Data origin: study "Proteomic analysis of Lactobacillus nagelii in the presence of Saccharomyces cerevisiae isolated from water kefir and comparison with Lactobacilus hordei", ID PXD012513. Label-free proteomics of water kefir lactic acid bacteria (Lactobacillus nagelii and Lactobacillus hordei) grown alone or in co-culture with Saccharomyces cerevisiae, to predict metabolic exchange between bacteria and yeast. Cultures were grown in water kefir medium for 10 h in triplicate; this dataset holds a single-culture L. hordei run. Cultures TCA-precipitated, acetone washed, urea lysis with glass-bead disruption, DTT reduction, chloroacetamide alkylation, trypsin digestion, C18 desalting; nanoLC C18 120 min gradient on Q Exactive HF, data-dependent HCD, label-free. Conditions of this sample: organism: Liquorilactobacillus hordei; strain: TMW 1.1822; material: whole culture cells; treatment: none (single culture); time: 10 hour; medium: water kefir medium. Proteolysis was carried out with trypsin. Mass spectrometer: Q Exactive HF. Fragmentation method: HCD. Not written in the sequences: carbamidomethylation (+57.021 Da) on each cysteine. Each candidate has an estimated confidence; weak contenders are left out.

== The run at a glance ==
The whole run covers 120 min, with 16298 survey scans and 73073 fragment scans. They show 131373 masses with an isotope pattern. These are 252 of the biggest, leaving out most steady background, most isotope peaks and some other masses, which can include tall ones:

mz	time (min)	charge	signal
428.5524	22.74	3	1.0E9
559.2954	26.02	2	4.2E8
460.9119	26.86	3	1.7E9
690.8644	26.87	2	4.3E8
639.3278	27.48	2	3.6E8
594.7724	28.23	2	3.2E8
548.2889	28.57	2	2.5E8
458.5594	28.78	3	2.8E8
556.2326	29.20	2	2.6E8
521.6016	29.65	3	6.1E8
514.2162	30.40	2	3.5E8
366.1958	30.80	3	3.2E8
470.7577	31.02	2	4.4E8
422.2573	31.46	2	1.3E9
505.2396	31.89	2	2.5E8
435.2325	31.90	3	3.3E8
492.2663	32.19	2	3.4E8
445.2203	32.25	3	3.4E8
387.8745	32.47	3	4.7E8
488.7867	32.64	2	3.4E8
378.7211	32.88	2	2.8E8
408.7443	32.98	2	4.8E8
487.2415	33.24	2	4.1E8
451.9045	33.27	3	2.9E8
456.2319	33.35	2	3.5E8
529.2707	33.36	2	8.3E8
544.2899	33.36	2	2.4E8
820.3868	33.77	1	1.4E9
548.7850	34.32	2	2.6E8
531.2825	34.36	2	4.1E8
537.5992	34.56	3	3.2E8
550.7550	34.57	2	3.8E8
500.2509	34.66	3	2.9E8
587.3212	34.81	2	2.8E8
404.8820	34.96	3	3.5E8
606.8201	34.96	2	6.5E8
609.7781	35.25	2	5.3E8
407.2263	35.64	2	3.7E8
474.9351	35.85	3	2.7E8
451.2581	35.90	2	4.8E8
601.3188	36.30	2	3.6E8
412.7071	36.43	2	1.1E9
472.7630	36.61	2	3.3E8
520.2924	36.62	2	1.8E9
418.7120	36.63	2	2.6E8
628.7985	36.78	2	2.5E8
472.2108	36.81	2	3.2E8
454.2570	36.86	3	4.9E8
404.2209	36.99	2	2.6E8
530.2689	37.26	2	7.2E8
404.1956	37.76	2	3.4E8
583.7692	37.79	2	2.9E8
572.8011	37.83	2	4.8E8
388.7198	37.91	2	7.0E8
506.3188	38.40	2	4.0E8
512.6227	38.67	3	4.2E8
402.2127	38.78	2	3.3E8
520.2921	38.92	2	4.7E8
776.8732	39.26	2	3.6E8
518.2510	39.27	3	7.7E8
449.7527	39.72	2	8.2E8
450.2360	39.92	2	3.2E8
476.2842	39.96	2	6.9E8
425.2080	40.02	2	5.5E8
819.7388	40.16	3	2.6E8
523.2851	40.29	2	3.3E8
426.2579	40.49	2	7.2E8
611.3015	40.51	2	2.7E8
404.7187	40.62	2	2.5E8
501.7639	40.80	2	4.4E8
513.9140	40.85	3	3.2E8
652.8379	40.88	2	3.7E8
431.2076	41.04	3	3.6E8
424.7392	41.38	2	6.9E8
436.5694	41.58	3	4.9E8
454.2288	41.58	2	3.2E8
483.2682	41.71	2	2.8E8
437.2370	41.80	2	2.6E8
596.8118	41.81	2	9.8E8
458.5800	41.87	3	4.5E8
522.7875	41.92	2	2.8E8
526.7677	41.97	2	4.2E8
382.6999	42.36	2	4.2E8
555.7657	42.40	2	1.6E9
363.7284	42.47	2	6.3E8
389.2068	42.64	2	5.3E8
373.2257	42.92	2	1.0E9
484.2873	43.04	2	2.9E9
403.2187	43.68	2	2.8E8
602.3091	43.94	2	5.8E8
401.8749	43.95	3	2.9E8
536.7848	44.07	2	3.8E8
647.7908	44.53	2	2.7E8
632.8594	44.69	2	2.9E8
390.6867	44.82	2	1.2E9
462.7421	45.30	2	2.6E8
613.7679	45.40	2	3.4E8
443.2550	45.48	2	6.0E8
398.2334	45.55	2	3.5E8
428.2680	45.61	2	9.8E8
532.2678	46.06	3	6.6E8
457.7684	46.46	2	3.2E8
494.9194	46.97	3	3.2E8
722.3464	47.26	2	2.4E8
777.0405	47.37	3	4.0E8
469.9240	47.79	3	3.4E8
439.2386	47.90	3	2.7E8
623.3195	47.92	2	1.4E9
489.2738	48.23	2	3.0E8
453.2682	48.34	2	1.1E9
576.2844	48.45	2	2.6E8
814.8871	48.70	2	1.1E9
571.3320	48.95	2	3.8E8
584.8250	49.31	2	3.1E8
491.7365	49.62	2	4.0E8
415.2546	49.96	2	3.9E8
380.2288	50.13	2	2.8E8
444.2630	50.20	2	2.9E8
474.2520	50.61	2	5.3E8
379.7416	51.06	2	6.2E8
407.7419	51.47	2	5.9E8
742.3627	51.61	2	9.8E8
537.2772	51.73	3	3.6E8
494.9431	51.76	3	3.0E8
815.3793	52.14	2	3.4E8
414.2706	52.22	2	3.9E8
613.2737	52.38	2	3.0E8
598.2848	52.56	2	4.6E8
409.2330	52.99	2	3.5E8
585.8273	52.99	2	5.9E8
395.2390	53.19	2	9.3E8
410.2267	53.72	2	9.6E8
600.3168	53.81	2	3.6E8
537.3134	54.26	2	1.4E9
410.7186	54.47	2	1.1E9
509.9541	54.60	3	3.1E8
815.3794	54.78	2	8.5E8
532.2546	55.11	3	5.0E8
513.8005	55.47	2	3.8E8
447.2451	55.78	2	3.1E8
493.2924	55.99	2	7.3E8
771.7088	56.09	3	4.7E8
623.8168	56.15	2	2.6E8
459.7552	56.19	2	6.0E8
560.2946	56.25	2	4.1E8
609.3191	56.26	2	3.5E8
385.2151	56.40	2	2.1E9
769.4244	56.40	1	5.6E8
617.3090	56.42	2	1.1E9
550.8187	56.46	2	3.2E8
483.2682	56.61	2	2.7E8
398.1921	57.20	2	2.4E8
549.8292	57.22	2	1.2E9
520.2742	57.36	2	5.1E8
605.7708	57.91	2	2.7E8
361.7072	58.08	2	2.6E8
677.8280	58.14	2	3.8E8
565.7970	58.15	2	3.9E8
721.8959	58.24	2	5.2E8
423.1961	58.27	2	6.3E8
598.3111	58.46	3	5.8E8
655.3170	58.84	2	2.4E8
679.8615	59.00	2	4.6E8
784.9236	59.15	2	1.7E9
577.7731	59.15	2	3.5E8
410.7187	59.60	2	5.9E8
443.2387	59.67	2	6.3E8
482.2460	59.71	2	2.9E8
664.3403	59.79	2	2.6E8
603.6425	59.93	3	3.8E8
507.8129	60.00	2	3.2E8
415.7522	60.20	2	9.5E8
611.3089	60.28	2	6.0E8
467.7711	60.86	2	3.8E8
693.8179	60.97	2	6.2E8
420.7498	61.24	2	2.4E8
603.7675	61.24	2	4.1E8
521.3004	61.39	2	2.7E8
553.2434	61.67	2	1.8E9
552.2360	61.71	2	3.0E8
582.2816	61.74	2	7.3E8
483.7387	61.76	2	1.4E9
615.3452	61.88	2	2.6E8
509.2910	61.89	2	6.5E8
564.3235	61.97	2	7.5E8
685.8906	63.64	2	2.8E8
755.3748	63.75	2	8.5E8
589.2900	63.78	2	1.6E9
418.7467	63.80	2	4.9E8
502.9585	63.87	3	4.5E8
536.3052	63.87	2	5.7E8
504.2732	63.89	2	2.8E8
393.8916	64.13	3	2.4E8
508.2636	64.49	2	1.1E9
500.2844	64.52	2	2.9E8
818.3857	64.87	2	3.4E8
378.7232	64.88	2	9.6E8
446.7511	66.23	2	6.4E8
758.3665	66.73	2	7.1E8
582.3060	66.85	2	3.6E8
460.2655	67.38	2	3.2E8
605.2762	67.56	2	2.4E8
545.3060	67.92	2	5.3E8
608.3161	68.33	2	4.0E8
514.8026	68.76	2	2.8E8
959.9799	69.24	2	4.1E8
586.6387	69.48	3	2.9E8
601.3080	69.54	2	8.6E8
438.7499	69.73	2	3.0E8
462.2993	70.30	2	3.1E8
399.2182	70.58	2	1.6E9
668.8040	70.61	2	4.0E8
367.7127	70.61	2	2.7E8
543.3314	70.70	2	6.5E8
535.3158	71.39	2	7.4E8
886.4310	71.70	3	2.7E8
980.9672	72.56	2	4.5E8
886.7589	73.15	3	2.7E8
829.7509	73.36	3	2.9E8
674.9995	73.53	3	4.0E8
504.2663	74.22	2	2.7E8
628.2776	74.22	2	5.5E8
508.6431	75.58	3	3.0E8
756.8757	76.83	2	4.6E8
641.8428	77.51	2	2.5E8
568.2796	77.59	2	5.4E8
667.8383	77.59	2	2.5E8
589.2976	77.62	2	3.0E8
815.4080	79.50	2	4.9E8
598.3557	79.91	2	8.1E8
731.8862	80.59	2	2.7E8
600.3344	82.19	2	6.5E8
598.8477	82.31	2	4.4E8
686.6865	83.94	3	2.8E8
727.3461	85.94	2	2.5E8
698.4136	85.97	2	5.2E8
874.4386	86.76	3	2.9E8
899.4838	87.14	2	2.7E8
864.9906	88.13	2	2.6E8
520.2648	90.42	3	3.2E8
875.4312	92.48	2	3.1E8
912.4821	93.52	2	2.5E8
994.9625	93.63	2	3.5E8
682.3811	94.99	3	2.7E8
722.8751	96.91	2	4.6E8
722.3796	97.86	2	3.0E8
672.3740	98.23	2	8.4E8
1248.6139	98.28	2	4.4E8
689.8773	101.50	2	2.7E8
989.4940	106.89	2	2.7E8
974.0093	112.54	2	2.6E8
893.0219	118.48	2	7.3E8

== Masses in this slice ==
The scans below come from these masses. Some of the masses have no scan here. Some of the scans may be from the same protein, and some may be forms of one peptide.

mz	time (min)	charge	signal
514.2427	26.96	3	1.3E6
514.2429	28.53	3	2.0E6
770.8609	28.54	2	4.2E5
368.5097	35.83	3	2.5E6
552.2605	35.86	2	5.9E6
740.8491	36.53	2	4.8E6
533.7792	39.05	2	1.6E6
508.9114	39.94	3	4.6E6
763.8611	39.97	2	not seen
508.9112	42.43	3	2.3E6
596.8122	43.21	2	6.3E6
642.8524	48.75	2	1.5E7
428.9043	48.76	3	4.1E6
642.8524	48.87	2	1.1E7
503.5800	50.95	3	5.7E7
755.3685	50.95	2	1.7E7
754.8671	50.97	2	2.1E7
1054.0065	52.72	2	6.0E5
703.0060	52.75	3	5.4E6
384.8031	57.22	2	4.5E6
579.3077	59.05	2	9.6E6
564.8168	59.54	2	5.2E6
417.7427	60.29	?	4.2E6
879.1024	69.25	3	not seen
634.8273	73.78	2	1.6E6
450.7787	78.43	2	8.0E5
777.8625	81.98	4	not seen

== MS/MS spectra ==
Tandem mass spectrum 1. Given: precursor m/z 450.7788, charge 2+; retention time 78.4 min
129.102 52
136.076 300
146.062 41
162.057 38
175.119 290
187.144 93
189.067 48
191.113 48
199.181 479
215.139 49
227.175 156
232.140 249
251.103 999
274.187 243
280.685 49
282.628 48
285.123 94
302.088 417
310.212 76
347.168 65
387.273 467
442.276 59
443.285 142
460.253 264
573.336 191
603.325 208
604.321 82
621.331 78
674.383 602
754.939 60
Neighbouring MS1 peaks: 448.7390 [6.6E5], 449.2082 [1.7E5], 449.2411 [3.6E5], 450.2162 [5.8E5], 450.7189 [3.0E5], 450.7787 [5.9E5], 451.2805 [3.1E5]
Best hit: LLTILDGR (almost certain)
From: Peptide ABC transporter ATP-binding protein (BSQ49_02225, A0A3Q8C8S0, Liquorilactobacillus hordei)
Assignments: y1+ (175.119); a2+ (199.181); b2+ (227.175); y2+ (232.140); b3-H2O+ (310.212); y3+ (347.168); y4+ (460.253); y5+ (573.336); y6+ (674.383)

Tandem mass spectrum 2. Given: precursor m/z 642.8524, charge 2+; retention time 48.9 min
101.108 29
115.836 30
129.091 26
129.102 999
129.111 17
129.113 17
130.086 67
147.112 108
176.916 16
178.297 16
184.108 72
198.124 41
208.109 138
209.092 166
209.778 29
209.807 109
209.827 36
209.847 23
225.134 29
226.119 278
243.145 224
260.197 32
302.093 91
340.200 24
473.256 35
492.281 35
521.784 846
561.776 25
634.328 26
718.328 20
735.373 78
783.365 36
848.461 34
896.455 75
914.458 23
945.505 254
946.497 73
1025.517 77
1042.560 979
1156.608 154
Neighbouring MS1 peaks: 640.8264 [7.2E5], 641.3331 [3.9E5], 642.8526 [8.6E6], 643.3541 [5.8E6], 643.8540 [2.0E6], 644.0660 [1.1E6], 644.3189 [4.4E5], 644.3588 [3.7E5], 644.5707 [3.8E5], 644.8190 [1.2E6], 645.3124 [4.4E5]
Best hit: KNPPINETMLK (almost certain)
From: UPF0154 protein BSQ49_06775 (BSQ49_06775, A0A3S6QPF3, Liquorilactobacillus hordei)
Assignments: a1+ (101.108); y1-H2O+ (129.102); y1-NH3+ (130.086); y1+ (147.112); b2-H2O+ (225.134); b2-NH3+ (226.119); b2+ (243.145); y2+ (260.197); b3+ (340.200); y8++ (473.256); y4+ (492.281); y9++ (521.784); p-NH3++ (634.328); y6+ (735.373); y7+ (848.461); y8+ (945.505); b9+ (1025.517); y9+ (1042.560); y10+ (1156.608)

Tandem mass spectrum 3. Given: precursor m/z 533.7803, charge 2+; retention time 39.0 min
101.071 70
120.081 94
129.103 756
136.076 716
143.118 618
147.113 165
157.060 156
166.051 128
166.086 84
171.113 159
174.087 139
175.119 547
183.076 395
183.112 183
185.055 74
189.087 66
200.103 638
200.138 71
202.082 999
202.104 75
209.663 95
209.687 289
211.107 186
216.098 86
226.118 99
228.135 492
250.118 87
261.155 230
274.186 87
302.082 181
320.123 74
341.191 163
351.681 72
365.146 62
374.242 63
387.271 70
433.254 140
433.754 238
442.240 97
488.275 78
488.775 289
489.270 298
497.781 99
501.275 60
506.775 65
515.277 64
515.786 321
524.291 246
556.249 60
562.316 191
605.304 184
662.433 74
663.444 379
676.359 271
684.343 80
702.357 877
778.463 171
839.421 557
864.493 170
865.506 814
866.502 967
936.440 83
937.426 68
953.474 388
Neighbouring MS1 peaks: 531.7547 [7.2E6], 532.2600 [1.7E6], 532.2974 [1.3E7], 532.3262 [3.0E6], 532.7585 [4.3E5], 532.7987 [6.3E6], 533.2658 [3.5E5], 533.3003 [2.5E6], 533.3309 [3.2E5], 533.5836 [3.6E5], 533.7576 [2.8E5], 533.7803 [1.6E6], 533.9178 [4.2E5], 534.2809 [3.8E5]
Best hit: INYNTSINK (almost certain)
From: Lipoprotein (BSQ49_12215, A0A3S6QSB7, Liquorilactobacillus hordei)
Assignments: y1-H2O+ (129.103); immonium Y (136.076); y1+ (147.113); a2+ (200.138); b2-NH3+ (211.107); b2+ (228.135); y2+ (261.155); y3+ (374.242); y5+ (562.316); y6+ (676.359); y7+ (839.421); y8-NH3+ (936.440); y8+ (953.474)

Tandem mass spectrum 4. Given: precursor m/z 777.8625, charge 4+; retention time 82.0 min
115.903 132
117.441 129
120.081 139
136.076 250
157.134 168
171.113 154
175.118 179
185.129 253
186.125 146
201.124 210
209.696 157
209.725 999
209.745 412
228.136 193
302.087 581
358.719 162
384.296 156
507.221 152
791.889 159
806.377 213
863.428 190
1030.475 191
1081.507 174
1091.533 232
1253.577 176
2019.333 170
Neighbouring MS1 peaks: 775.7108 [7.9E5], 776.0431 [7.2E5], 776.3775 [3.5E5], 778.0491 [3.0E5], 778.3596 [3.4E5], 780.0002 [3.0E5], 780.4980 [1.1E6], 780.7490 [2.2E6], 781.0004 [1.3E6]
Best hit: not identified

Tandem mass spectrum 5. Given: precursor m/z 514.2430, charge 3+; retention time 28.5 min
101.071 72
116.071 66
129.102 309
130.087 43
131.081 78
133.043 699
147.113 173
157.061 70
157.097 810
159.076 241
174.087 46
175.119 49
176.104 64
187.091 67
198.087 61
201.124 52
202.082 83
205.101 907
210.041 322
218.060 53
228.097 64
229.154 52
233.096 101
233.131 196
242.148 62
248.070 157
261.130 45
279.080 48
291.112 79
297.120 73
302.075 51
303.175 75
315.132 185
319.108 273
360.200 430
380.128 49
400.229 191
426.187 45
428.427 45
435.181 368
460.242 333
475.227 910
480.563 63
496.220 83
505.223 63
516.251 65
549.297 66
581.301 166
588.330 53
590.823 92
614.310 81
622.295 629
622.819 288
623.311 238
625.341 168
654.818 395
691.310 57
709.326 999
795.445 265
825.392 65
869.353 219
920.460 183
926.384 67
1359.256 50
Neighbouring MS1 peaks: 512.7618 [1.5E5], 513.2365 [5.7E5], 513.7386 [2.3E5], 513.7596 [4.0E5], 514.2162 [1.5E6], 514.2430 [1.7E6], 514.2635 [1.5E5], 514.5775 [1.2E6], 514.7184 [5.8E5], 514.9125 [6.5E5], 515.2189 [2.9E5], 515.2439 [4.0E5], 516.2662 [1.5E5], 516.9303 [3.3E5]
Best hit: TMM[+15.9949]LQM[+15.9949]GQKPSEK (almost certain)
From: UPF0154 protein BSQ49_06775 (BSQ49_06775, A0A3S6QPF3, Liquorilactobacillus hordei)
Assignments: immonium Q (101.071); y1-H2O+ (129.102); y1-NH3+ (130.087); y1+ (147.113); a2+ (205.101); b2+ (233.096); b3+ (380.128); y4+ (460.242); y12+++ (480.563); y9-NH3++ (516.251); y10++ (581.301); y5+ (588.330); y11-CH4SO++ (622.819); y11++ (654.818); y8+ (920.460)

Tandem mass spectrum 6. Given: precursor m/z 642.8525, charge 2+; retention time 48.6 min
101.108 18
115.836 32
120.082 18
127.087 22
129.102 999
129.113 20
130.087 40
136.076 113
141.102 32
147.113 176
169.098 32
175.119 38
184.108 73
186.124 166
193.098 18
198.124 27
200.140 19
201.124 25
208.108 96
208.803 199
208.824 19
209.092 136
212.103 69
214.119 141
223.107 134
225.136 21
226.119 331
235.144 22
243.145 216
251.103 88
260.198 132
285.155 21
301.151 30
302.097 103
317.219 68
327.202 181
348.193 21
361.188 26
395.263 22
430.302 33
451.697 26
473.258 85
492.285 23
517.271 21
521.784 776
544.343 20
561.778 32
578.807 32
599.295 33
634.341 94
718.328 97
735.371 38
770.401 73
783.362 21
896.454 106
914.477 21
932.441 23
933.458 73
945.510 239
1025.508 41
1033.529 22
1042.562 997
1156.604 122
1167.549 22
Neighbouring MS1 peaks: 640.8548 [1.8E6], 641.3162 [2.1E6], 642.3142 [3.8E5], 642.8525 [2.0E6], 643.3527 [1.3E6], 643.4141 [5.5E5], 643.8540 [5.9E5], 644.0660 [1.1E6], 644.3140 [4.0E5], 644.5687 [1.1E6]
Same precursor as scan 2 and at about the same time. Shared peaks include scan 2's y2+, y4+, y6+, y8+, y8++, y9+, y9++ and y10+.
Best hit: KNPPINETMLK (almost certain)
From: UPF0154 protein BSQ49_06775 (BSQ49_06775, A0A3S6QPF3, Liquorilactobacillus hordei)
Assignments: a1+ (101.108); y1-H2O+ (129.102); y1-NH3+ (130.087); y1+ (147.113); internal NP-CO (184.108); internal NP (212.103); b2-H2O+ (225.136); b2-NH3+ (226.119); b2+ (243.145); y2+ (260.198); y8++ (473.258); y4+ (492.285); y9++ (521.784); y10++ (578.807); p-NH3++ (634.341); y6+ (735.371); y8+ (945.510); b9+ (1025.508); y9+ (1042.562); y10+ (1156.604)

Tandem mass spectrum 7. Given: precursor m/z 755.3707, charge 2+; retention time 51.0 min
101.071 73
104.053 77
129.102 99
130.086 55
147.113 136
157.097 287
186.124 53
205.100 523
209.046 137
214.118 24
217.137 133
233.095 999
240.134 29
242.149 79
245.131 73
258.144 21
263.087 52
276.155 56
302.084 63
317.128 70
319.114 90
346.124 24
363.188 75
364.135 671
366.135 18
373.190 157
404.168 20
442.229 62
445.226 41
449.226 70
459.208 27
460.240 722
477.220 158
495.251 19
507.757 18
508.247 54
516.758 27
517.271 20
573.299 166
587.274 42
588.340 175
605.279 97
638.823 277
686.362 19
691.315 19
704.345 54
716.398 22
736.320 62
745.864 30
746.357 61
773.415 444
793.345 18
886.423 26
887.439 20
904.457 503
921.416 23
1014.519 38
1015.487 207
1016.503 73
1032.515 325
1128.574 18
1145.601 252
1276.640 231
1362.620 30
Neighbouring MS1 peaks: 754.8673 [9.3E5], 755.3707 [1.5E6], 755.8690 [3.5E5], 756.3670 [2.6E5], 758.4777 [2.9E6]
Best hit: TMMLQMGQKPSEK picked at isotope +1 (almost certain)
From: UPF0154 protein BSQ49_06775 (BSQ49_06775, A0A3S6QPF3, Liquorilactobacillus hordei)
Assignments: immonium Q (101.071); immonium M (104.053); y1-H2O+ (129.102); y1-NH3+ (130.086); y1+ (147.113); a2+ (205.100); internal ML-CO (217.137); b2+ (233.095); internal LQ (242.149); internal ML (245.131); y2-H2O+ (258.144); internal MM (263.087); y2+ (276.155); internal QMG (317.128); b3-H2O+ (346.124); y3+ (363.188); b3+ (364.135); internal MLQ (373.190); y4-H2O+ (442.229); internal MGQK (445.226); a4+ (449.226); b4-H2O+ (459.208); y4+ (460.240); b4+ (477.220); y9-H2O++ (507.757); y9-NH3++ (508.247); y9++ (516.758); y10++ (573.299); b5-H2O+ (587.274); y5+ (588.340); b5+ (605.279); y11++ (638.823); y12++ (704.345); y6+ (716.398); b6+ (736.320); p-H2O++ (745.864); p-NH3++ (746.357); y7+ (773.415); b7+ (793.345); y8+ (904.457); y9-NH3+ (1015.487); y9+ (1032.515); y10-NH3+ (1128.574); y10+ (1145.601); y11+ (1276.640); b12+ (1362.620)

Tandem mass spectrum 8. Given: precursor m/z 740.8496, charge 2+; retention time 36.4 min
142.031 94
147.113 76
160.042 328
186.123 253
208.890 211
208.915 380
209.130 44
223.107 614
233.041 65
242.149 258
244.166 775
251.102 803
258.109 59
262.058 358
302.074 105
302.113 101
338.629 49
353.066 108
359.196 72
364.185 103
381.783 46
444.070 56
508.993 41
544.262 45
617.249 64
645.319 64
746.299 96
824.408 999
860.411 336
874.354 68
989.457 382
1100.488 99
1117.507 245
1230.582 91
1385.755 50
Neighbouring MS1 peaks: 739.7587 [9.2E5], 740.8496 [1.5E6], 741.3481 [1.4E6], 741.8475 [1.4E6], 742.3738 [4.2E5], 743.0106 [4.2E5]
Best hit: SYIQESQTNADPK (almost certain)
From: Lipoprotein (BSQ49_12215, A0A3S6QSB7, Liquorilactobacillus hordei)
Assignments: y1+ (147.113); a2+ (223.107); internal IQ (242.149); y2+ (244.166); b2+ (251.102); internal QE (258.109); y3+ (359.196); b3+ (364.185); y5+ (544.262); y6+ (645.319); y8+ (860.411); y9+ (989.457); y10-NH3+ (1100.488); y10+ (1117.507); y11+ (1230.582)

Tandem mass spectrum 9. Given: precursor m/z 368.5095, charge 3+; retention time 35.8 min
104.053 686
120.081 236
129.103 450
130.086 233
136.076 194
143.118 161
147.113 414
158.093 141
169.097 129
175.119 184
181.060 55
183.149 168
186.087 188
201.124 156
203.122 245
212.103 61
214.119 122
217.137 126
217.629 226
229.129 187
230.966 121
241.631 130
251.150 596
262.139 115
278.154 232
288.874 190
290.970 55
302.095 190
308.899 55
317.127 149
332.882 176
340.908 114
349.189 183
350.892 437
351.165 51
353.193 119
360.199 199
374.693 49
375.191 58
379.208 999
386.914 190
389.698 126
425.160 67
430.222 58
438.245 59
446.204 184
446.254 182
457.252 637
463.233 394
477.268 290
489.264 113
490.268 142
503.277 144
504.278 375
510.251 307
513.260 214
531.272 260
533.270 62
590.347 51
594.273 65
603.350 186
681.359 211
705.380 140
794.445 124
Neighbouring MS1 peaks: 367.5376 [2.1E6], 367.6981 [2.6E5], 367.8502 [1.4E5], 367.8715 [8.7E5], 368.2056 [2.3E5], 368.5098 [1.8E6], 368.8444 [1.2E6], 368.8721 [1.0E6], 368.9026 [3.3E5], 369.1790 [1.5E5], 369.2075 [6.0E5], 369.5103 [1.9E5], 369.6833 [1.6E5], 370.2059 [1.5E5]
Best hit: LHQMMNAMK (almost certain)
From: UPF0154 protein BSQ49_06775 (BSQ49_06775, A0A3S6QPF3, Liquorilactobacillus hordei)
Assignments: immonium M (104.053); y1-H2O+ (129.103); y1-NH3+ (130.086); y1+ (147.113); b2+ (251.150); y2+ (278.154); internal MNA (317.127); y3+ (349.189); b3+ (379.208); y4-NH3+ (446.204); y4+ (463.233); b4+ (510.251); y5+ (594.273)
Looks chimeric with: RMAATIPNAR (3+), giving y1+ (175.119); y3+ (360.199); b4+ (430.222); y4+ (457.252); b5+ (531.272)

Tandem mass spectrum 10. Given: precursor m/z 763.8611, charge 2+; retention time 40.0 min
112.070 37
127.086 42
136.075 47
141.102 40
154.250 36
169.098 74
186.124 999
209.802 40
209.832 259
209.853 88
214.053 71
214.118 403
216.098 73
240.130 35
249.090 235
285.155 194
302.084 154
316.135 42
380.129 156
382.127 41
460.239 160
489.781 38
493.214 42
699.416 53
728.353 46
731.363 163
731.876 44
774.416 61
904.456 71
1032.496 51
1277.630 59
Best hit: TM[+15.9949]MLQMGQKPSEK picked at isotope +2 (about even); else TM[+15.9949]MLQ[+0.9840]MGQKPSEK picked at isotope +1 (less likely)
Either deamidation, or the instrument picked a heavier isotope.
From: UPF0154 protein BSQ49_06775 (BSQ49_06775, A0A3S6QPF3, Liquorilactobacillus hordei), if the peptide is right
Assignments (best match): b2+ (249.090); b3+ (380.129); y4+ (460.239); b4+ (493.214); y8+ (904.456)

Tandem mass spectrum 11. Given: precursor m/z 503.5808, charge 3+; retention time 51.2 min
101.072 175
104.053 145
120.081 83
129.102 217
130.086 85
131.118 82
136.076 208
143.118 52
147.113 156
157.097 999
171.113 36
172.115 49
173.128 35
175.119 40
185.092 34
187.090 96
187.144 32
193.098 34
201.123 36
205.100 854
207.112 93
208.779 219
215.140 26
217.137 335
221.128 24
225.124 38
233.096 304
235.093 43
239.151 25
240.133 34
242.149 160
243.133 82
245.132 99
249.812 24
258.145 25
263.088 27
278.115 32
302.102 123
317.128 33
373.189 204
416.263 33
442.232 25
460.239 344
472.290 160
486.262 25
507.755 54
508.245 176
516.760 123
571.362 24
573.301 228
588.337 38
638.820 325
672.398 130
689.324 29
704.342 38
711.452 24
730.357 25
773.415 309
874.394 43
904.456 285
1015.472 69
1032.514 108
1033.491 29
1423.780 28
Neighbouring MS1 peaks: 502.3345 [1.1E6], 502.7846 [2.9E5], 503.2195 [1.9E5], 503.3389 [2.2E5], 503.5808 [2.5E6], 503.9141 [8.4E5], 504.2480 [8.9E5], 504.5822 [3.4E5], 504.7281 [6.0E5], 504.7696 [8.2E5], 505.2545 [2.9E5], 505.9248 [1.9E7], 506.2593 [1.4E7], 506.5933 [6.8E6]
Against scan 5, this peptide measures about 31.99 Da lighter. The peaks in common include scan 5's b2+, y1+, y4+ and y5+. Shifted by that mass, divided by the ion's charge: that scan's y11++ to 638.820.
Best hit: TMMLQMGQKPSEK (almost certain)
From: UPF0154 protein BSQ49_06775 (BSQ49_06775, A0A3S6QPF3, Liquorilactobacillus hordei)
Assignments: immonium Q (101.072); immonium M (104.053); y1-H2O+ (129.102); y1-NH3+ (130.086); y1+ (147.113); internal PS-CO (157.097); internal PS (185.092); a2+ (205.100); internal ML-CO (217.137); b2+ (233.096); internal MM-CO (235.093); internal LQ (242.149); internal ML (245.132); y2-H2O+ (258.145); internal MM (263.088); internal QMG (317.128); internal MLQ (373.189); y4-H2O+ (442.232); y4+ (460.239); y9-H2O++ (507.755); y9-NH3++ (508.245); y9++ (516.760); y10++ (573.301); y5+ (588.337); y11++ (638.820); y12++ (704.342); y7+ (773.415); y8+ (904.456); y9+ (1032.514)

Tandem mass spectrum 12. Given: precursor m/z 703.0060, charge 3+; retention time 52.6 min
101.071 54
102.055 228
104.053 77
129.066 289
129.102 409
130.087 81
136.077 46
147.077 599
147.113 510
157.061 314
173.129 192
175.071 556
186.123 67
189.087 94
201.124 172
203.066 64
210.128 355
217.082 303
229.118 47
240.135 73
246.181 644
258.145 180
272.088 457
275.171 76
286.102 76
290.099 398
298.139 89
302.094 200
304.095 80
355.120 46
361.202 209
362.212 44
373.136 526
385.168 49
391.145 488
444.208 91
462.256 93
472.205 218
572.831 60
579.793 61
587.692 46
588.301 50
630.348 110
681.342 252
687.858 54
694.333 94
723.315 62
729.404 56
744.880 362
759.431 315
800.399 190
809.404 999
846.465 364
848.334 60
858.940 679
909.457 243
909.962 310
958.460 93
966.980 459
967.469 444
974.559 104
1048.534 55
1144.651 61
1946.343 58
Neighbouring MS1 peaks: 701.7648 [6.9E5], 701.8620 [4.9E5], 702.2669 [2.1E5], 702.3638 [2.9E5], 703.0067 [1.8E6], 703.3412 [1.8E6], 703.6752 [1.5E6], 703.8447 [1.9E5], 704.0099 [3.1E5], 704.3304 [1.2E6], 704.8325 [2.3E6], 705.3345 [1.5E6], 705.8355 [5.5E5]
Best hit: SSDTVENDDGLKSPTVTDVK (almost certain)
From: Lipoprotein (BSQ49_12215, A0A3S6QSB7, Liquorilactobacillus hordei)
Assignments: immonium E (102.055); y1-H2O+ (129.102); y1-NH3+ (130.087); a2+ (147.077); y1+ (147.113); b2-H2O+ (157.061); internal TV-CO (173.129); b2+ (175.071); internal DT-CO (189.087); internal TV (201.124); internal SD (203.066); internal DT (217.082); internal VE (229.118); y2+ (246.181); b3-H2O+ (272.088); b3+ (290.099); y3+ (361.202); b4-H2O+ (373.136); b4+ (391.145); internal TVEN (444.208); y4+ (462.256); b5-H2O+ (472.205); y11++ (572.831); y12++ (630.348); y13++ (687.858); b14++ (723.315); y14++ (744.880); y7+ (759.431); y15-H2O++ (800.399); y15++ (809.404); y8+ (846.465); b8+ (848.334); y16++ (858.940); y17++ (909.457); y17++ 13C (909.962); y18-NH3++ (958.460); y18++ (966.980); y9+ (974.559); y11+ (1144.651)

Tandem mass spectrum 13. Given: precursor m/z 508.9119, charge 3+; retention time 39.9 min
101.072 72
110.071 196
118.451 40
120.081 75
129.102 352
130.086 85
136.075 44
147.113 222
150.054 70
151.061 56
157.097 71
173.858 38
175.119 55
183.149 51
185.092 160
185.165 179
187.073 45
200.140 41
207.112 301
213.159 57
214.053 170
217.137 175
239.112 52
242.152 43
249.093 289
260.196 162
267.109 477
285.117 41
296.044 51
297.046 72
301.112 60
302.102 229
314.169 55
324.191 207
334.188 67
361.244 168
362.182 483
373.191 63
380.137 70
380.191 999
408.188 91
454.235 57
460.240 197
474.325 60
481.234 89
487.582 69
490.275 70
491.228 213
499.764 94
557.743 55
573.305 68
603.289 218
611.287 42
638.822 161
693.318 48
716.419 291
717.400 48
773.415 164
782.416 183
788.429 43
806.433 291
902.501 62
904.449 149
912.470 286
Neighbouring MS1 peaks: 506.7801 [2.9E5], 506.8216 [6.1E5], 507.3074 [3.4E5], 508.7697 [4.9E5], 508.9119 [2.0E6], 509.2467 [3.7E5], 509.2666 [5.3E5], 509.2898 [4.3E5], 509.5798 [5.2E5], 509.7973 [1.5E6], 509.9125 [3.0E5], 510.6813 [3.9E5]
Relative to scan 5, the neutral mass is about 15.99 Da lighter. Recurring here: scan 5's b3+, y1+ and y4+. Moved by the same mass, divided by the ion's charge: that scan's y8+ to 904.449, y10++ to 573.305.
Best hit: TM[+15.9949]MLQMGQKPSEK (almost certain)
From: UPF0154 protein BSQ49_06775 (BSQ49_06775, A0A3S6QPF3, Liquorilactobacillus hordei)
Assignments: immonium Q (101.072); y1-H2O+ (129.102); y1-NH3+ (130.086); y1+ (147.113); b2-CH4SO+ (185.092); b2+ (249.093); b3+ (380.137); y4+ (460.240); p-CH4SO+++ (487.582); y10++ (573.305); y11++ (638.822); y7+ (773.415); y8+ (904.449)

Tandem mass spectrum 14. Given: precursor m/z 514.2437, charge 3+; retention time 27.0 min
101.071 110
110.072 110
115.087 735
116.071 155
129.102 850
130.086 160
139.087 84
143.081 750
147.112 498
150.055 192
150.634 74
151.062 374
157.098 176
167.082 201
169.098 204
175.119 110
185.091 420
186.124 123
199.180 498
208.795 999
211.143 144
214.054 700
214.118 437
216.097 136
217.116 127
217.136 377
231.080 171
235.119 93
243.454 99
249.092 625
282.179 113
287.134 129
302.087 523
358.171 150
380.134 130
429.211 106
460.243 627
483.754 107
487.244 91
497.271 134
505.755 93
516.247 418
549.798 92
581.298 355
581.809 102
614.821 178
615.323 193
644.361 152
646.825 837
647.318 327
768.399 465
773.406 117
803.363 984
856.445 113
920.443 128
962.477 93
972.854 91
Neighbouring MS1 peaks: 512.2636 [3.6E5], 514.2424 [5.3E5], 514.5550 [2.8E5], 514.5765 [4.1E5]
Same precursor as scan 5, but 2 min earlier. A modification may sit on another residue here, which would move the fragments between the two sites. Recurring here: scan 5's b3+, y1+, y4+, y8+ and y10++.
Best hit: TM[+15.9949]MLQM[+15.9949]GQKPSEK (almost certain)
From: UPF0154 protein BSQ49_06775 (BSQ49_06775, A0A3S6QPF3, Liquorilactobacillus hordei)
Assignments: immonium Q (101.071); y1-H2O+ (129.102); y1-NH3+ (130.086); y1+ (147.112); b2-CH4SO+ (185.091); b2-H2O+ (231.080); b2+ (249.092); b3+ (380.134); y4+ (460.243); y9-NH3++ (516.247); y10++ (581.298); y11-CH4SO++ (614.821); y11-CH4SO++ 13C (615.323); y11++ (646.825); y7+ (773.406); y8+ (920.443)

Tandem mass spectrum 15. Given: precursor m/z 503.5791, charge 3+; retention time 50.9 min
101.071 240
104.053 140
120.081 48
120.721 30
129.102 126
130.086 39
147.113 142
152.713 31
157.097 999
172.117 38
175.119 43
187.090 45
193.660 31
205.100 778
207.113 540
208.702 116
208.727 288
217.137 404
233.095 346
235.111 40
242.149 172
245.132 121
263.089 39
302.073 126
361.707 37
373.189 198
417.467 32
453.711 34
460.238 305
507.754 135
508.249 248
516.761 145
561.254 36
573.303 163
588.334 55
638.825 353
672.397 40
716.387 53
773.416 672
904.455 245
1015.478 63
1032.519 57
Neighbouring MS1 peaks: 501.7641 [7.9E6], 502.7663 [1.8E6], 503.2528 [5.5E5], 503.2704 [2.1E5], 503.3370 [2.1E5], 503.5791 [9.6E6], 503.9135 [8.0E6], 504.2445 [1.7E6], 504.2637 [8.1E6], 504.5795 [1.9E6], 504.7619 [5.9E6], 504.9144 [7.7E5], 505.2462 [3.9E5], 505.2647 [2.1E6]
Same precursor as scan 11 and at about the same time. Shared peaks include that scan's y4+, y5+, y7+, y8+, y9+, y9++, y10++ and y11++.
Best hit: TMMLQMGQKPSEK (almost certain)
From: UPF0154 protein BSQ49_06775 (BSQ49_06775, A0A3S6QPF3, Liquorilactobacillus hordei)
Assignments: immonium Q (101.071); immonium M (104.053); y1-H2O+ (129.102); y1-NH3+ (130.086); y1+ (147.113); a2+ (205.100); internal ML-CO (217.137); b2+ (233.095); internal LQ (242.149); internal ML (245.132); internal MM (263.089); internal MLQ (373.189); y4+ (460.238); y9-H2O++ (507.754); y9-NH3++ (508.249); y9++ (516.761); y10++ (573.303); y5+ (588.334); y11++ (638.825); y6+ (716.387); y7+ (773.416); y8+ (904.455); y9-NH3+ (1015.478); y9+ (1032.519)

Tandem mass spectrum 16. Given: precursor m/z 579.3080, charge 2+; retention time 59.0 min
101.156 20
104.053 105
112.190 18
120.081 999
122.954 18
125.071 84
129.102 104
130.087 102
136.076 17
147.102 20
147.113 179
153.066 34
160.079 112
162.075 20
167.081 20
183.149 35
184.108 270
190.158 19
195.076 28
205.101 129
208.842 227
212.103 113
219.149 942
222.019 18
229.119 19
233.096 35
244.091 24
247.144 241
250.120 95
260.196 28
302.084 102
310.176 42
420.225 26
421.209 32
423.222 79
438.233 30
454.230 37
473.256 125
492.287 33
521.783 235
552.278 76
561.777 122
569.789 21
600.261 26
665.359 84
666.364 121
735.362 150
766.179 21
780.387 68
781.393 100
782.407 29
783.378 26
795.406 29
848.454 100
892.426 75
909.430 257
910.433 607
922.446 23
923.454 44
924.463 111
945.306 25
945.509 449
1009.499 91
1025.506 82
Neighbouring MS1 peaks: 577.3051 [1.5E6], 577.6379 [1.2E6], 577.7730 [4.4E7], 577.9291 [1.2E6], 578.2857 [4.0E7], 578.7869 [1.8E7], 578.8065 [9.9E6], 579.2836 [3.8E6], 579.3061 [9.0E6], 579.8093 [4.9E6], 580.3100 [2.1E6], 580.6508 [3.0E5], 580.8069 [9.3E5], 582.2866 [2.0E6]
Best hit: NPPINETMLK picked at isotope +1 (almost certain)
From: UPF0154 protein BSQ49_06775 (BSQ49_06775, A0A3S6QPF3, Liquorilactobacillus hordei)
Assignments: immonium M (104.053); y1-H2O+ (129.102); y1-NH3+ (130.087); y1+ (147.113); a2+ (184.108); b2-NH3+ (195.076); b2+ (212.103); y2+ (260.196); internal PINE (454.230); y8++ (473.256); y4+ (492.287); y9++ (521.783); y6+ (735.362); y7+ (848.454); y8+ (945.509)

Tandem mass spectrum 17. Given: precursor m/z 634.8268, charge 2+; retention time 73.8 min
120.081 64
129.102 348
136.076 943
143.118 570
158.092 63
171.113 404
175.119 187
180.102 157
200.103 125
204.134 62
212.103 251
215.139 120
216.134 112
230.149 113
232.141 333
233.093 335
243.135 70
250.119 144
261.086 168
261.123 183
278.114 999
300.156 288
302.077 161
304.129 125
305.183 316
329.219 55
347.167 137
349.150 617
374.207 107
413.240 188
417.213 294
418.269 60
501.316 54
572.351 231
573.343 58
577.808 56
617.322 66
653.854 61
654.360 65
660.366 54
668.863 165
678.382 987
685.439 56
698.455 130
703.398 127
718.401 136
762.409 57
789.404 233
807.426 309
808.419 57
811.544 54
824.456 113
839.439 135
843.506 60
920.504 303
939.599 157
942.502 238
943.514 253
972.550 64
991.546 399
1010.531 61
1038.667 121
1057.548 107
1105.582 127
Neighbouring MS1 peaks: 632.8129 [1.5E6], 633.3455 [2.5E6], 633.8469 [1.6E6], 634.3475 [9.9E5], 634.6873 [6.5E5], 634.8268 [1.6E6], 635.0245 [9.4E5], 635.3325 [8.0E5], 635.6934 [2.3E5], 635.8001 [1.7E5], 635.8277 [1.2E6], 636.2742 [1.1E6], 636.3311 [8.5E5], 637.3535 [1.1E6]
Best hit: YNALEPYITGK (almost certain)
From: Lipoprotein (BSQ49_12215, A0A3S6QSB7, Liquorilactobacillus hordei)
Assignments: y1-H2O+ (129.102); immonium Y (136.076); y2+ (204.134); internal IT (215.139); internal LE (243.135); a2+ (250.119); b2-NH3+ (261.086); internal PY (261.123); b2+ (278.114); y3+ (305.183); b3+ (349.150); internal PYI (374.207); y4+ (418.269); y6-H2O+ (660.366); y6+ (678.382); y7+ (807.426); y8+ (920.504); y9+ (991.546); y10+ (1105.582)
Looks chimeric with: TKVQILSPIIR (2+), giving y1+ (175.119); b2+ (230.149); b3+ (329.219); y6+ (698.455); y7+ (811.544); y8+ (939.599); y9+ (1038.667)

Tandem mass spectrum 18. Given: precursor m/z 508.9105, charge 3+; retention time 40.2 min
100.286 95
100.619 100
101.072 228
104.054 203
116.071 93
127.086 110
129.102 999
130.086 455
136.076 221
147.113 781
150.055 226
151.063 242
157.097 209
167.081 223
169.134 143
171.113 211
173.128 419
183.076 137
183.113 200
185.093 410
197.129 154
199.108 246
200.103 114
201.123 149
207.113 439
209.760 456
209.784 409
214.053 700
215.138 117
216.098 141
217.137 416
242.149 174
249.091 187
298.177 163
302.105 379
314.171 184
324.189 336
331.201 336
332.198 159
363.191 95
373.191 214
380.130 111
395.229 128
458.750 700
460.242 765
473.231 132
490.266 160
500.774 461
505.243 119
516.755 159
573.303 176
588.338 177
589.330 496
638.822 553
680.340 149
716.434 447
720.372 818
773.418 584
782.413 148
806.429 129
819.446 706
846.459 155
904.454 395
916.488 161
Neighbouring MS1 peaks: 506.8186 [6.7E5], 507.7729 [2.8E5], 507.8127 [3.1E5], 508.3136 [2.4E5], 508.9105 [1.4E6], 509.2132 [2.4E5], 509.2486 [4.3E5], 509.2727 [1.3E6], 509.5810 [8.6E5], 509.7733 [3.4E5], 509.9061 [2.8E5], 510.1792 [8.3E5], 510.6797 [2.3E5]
Same precursor as scan 13 and at about the same time. Shared peaks include scan 13's b2+, b3+, y1+, y4+, y7+, y8+, y10++ and y11++.
Best hit: TM[+15.9949]MLQMGQKPSEK (almost certain)
From: UPF0154 protein BSQ49_06775 (BSQ49_06775, A0A3S6QPF3, Liquorilactobacillus hordei)
Assignments: immonium Q (101.072); immonium M (104.054); y1-H2O+ (129.102); y1-NH3+ (130.086); y1+ (147.113); b2-CH4SO+ (185.093); b2+ (249.091); y3+ (363.191); internal MLQ (373.191); b3+ (380.130); y4+ (460.242); y9++ (516.755); y10++ (573.303); y5+ (588.338); y11++ (638.822); y7+ (773.418); y8+ (904.454)

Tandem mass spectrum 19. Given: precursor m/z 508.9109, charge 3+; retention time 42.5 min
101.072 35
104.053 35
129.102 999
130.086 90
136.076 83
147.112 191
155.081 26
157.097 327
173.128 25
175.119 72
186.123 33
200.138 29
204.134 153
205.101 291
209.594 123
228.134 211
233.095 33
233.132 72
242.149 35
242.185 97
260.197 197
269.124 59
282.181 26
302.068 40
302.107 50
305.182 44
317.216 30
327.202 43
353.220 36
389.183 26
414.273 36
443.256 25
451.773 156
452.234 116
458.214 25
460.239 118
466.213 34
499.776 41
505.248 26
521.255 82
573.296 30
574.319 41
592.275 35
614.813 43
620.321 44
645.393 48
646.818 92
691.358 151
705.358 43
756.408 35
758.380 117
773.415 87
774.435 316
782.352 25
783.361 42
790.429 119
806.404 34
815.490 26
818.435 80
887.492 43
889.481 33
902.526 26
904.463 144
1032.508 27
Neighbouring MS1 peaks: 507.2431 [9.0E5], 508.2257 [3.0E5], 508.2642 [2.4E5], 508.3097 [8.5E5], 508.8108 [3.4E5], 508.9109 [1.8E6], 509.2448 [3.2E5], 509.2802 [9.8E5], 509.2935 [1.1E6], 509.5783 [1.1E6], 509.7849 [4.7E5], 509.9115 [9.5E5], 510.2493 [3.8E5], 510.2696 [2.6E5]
The same precursor as scan 18, but 2 min later. A modification may sit on another residue here, which would move the fragments between the two sites. Shared peaks include scan 18's y1+, y4+, y7+, y8+ and y10++.
Best hit: TMM[+15.9949]LQMGQKPSEK (almost certain)
From: UPF0154 protein BSQ49_06775 (BSQ49_06775, A0A3S6QPF3, Liquorilactobacillus hordei)
Assignments: immonium Q (101.072); immonium M (104.053); y1-H2O+ (129.102); y1-NH3+ (130.086); y1+ (147.112); a2+ (205.101); b2+ (233.095); y4+ (460.239); y10++ (573.296); y11++ (646.818); y7+ (773.415); y8+ (904.463); y9+ (1032.508)
Looks chimeric with: INVAVTDTKG (2+), giving y2+ (204.134); b2+ (228.134); y3+ (305.182); b3+ (327.202); y5+ (521.255); y6+ (620.321); y7+ (691.358); y8+ (790.429)

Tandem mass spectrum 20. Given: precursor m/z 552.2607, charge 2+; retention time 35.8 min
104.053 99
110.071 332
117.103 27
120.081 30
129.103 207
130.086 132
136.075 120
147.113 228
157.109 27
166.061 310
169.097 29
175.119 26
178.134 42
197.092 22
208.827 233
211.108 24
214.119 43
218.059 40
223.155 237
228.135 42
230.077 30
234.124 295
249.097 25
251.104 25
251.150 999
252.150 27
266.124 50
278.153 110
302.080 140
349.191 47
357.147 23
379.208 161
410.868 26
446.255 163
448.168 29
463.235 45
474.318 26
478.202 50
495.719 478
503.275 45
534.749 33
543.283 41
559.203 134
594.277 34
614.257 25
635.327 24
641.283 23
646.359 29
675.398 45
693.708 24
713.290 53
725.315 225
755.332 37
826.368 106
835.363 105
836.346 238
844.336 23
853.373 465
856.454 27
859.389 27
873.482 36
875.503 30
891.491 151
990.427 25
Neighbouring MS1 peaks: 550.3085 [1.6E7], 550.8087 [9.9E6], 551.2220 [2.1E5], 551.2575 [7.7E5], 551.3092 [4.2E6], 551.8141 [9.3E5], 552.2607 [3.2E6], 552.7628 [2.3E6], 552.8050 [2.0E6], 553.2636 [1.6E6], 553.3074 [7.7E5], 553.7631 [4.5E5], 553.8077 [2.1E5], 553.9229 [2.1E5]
The same neutral mass as scan 9, in a different charge state and at about the same time. Shared peaks include scan 9's b2+, b3+, y1+, y2+, y3+, y4+ and y5+.
Best hit: LHQMMNAMK (almost certain)
From: UPF0154 protein BSQ49_06775 (BSQ49_06775, A0A3S6QPF3, Liquorilactobacillus hordei)
Assignments: immonium M (104.053); immonium H (110.071); y1-H2O+ (129.103); y1-NH3+ (130.086); y1+ (147.113); a2+ (223.155); b2+ (251.150); internal HQ (266.124); y2+ (278.153); y3+ (349.191); b3+ (379.208); internal MMNA (448.168); y4+ (463.235); y8++ (495.719); y5+ (594.277); b5+ (641.283); y6+ (725.315); b6+ (755.332); b7+ (826.368); y7-NH3+ (836.346); y7+ (853.373); y8+ (990.427)

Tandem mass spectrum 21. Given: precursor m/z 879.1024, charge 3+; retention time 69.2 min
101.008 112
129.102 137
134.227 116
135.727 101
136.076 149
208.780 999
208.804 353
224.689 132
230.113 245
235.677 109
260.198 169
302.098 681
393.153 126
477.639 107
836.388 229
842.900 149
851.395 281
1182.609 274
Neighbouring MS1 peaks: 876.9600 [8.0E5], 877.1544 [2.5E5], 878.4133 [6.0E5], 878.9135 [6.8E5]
Best hit: not identified

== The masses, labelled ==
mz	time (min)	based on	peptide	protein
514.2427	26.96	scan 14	TM[+15.9949]MLQM[+15.9949]GQKPSEK	UPF0154 protein BSQ49_06775 (A0A3S6QPF3)
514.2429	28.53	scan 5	TMM[+15.9949]LQM[+15.9949]GQKPSEK	UPF0154 protein BSQ49_06775 (A0A3S6QPF3)
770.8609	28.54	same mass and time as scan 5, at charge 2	TMM[+15.9949]LQM[+15.9949]GQKPSEK	UPF0154 protein BSQ49_06775 (A0A3S6QPF3)
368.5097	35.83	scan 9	LHQMMNAMK	UPF0154 protein BSQ49_06775 (A0A3S6QPF3)
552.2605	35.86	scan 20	LHQMMNAMK	UPF0154 protein BSQ49_06775 (A0A3S6QPF3)
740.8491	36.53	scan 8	SYIQESQTNADPK	Lipoprotein (A0A3S6QSB7)
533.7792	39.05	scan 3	INYNTSINK	Lipoprotein (A0A3S6QSB7)
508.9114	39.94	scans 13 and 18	TM[+15.9949]MLQMGQKPSEK	UPF0154 protein BSQ49_06775 (A0A3S6QPF3)
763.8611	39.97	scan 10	TM[+15.9949]MLQMGQKPSEK picked at isotope +2 (only a guess)	UPF0154 protein BSQ49_06775 (A0A3S6QPF3), if the peptide is right
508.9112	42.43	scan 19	TMM[+15.9949]LQMGQKPSEK	UPF0154 protein BSQ49_06775 (A0A3S6QPF3)
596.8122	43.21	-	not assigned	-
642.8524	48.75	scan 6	KNPPINETMLK	UPF0154 protein BSQ49_06775 (A0A3S6QPF3)
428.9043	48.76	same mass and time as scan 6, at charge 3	KNPPINETMLK	UPF0154 protein BSQ49_06775 (A0A3S6QPF3)
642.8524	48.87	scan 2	KNPPINETMLK	UPF0154 protein BSQ49_06775 (A0A3S6QPF3)
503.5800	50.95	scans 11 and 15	TMMLQMGQKPSEK	UPF0154 protein BSQ49_06775 (A0A3S6QPF3)
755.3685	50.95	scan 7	TMMLQMGQKPSEK picked at isotope +1	UPF0154 protein BSQ49_06775 (A0A3S6QPF3)
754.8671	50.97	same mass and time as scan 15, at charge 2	TMMLQMGQKPSEK	UPF0154 protein BSQ49_06775 (A0A3S6QPF3)
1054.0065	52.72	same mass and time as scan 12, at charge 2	SSDTVENDDGLKSPTVTDVK	Lipoprotein (A0A3S6QSB7)
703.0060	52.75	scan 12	SSDTVENDDGLKSPTVTDVK	Lipoprotein (A0A3S6QSB7)
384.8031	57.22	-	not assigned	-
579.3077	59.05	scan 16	NPPINETMLK picked at isotope +1	UPF0154 protein BSQ49_06775 (A0A3S6QPF3)
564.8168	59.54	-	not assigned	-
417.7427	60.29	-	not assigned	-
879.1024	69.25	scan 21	not assigned	-
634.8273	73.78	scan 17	YNALEPYITGK	Lipoprotein (A0A3S6QSB7)
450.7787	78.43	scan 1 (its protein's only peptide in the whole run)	LLTILDGR	Peptide ABC transporter ATP-binding protein (A0A3Q8C8S0) (rests on one peptide)
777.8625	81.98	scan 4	not assigned	-

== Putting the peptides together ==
- Scans 2, 5, 6, 7, 9, 11, 13, 14, 15, 16, 18, 19 and 20: 4 peptides of UPF0154 protein BSQ49_06775 (BSQ49_06775, A0A3S6QPF3, Liquorilactobacillus hordei). These scans cover residues 35-58 and 60-68 of its 74 residues. Scan 10 may belong here too.
- Scans 3, 8, 12 and 17: 4 peptides of Lipoprotein (BSQ49_12215, A0A3S6QSB7, Liquorilactobacillus hordei). These scans cover residues 83-93, 102-134 and 173-181 of its 186 residues.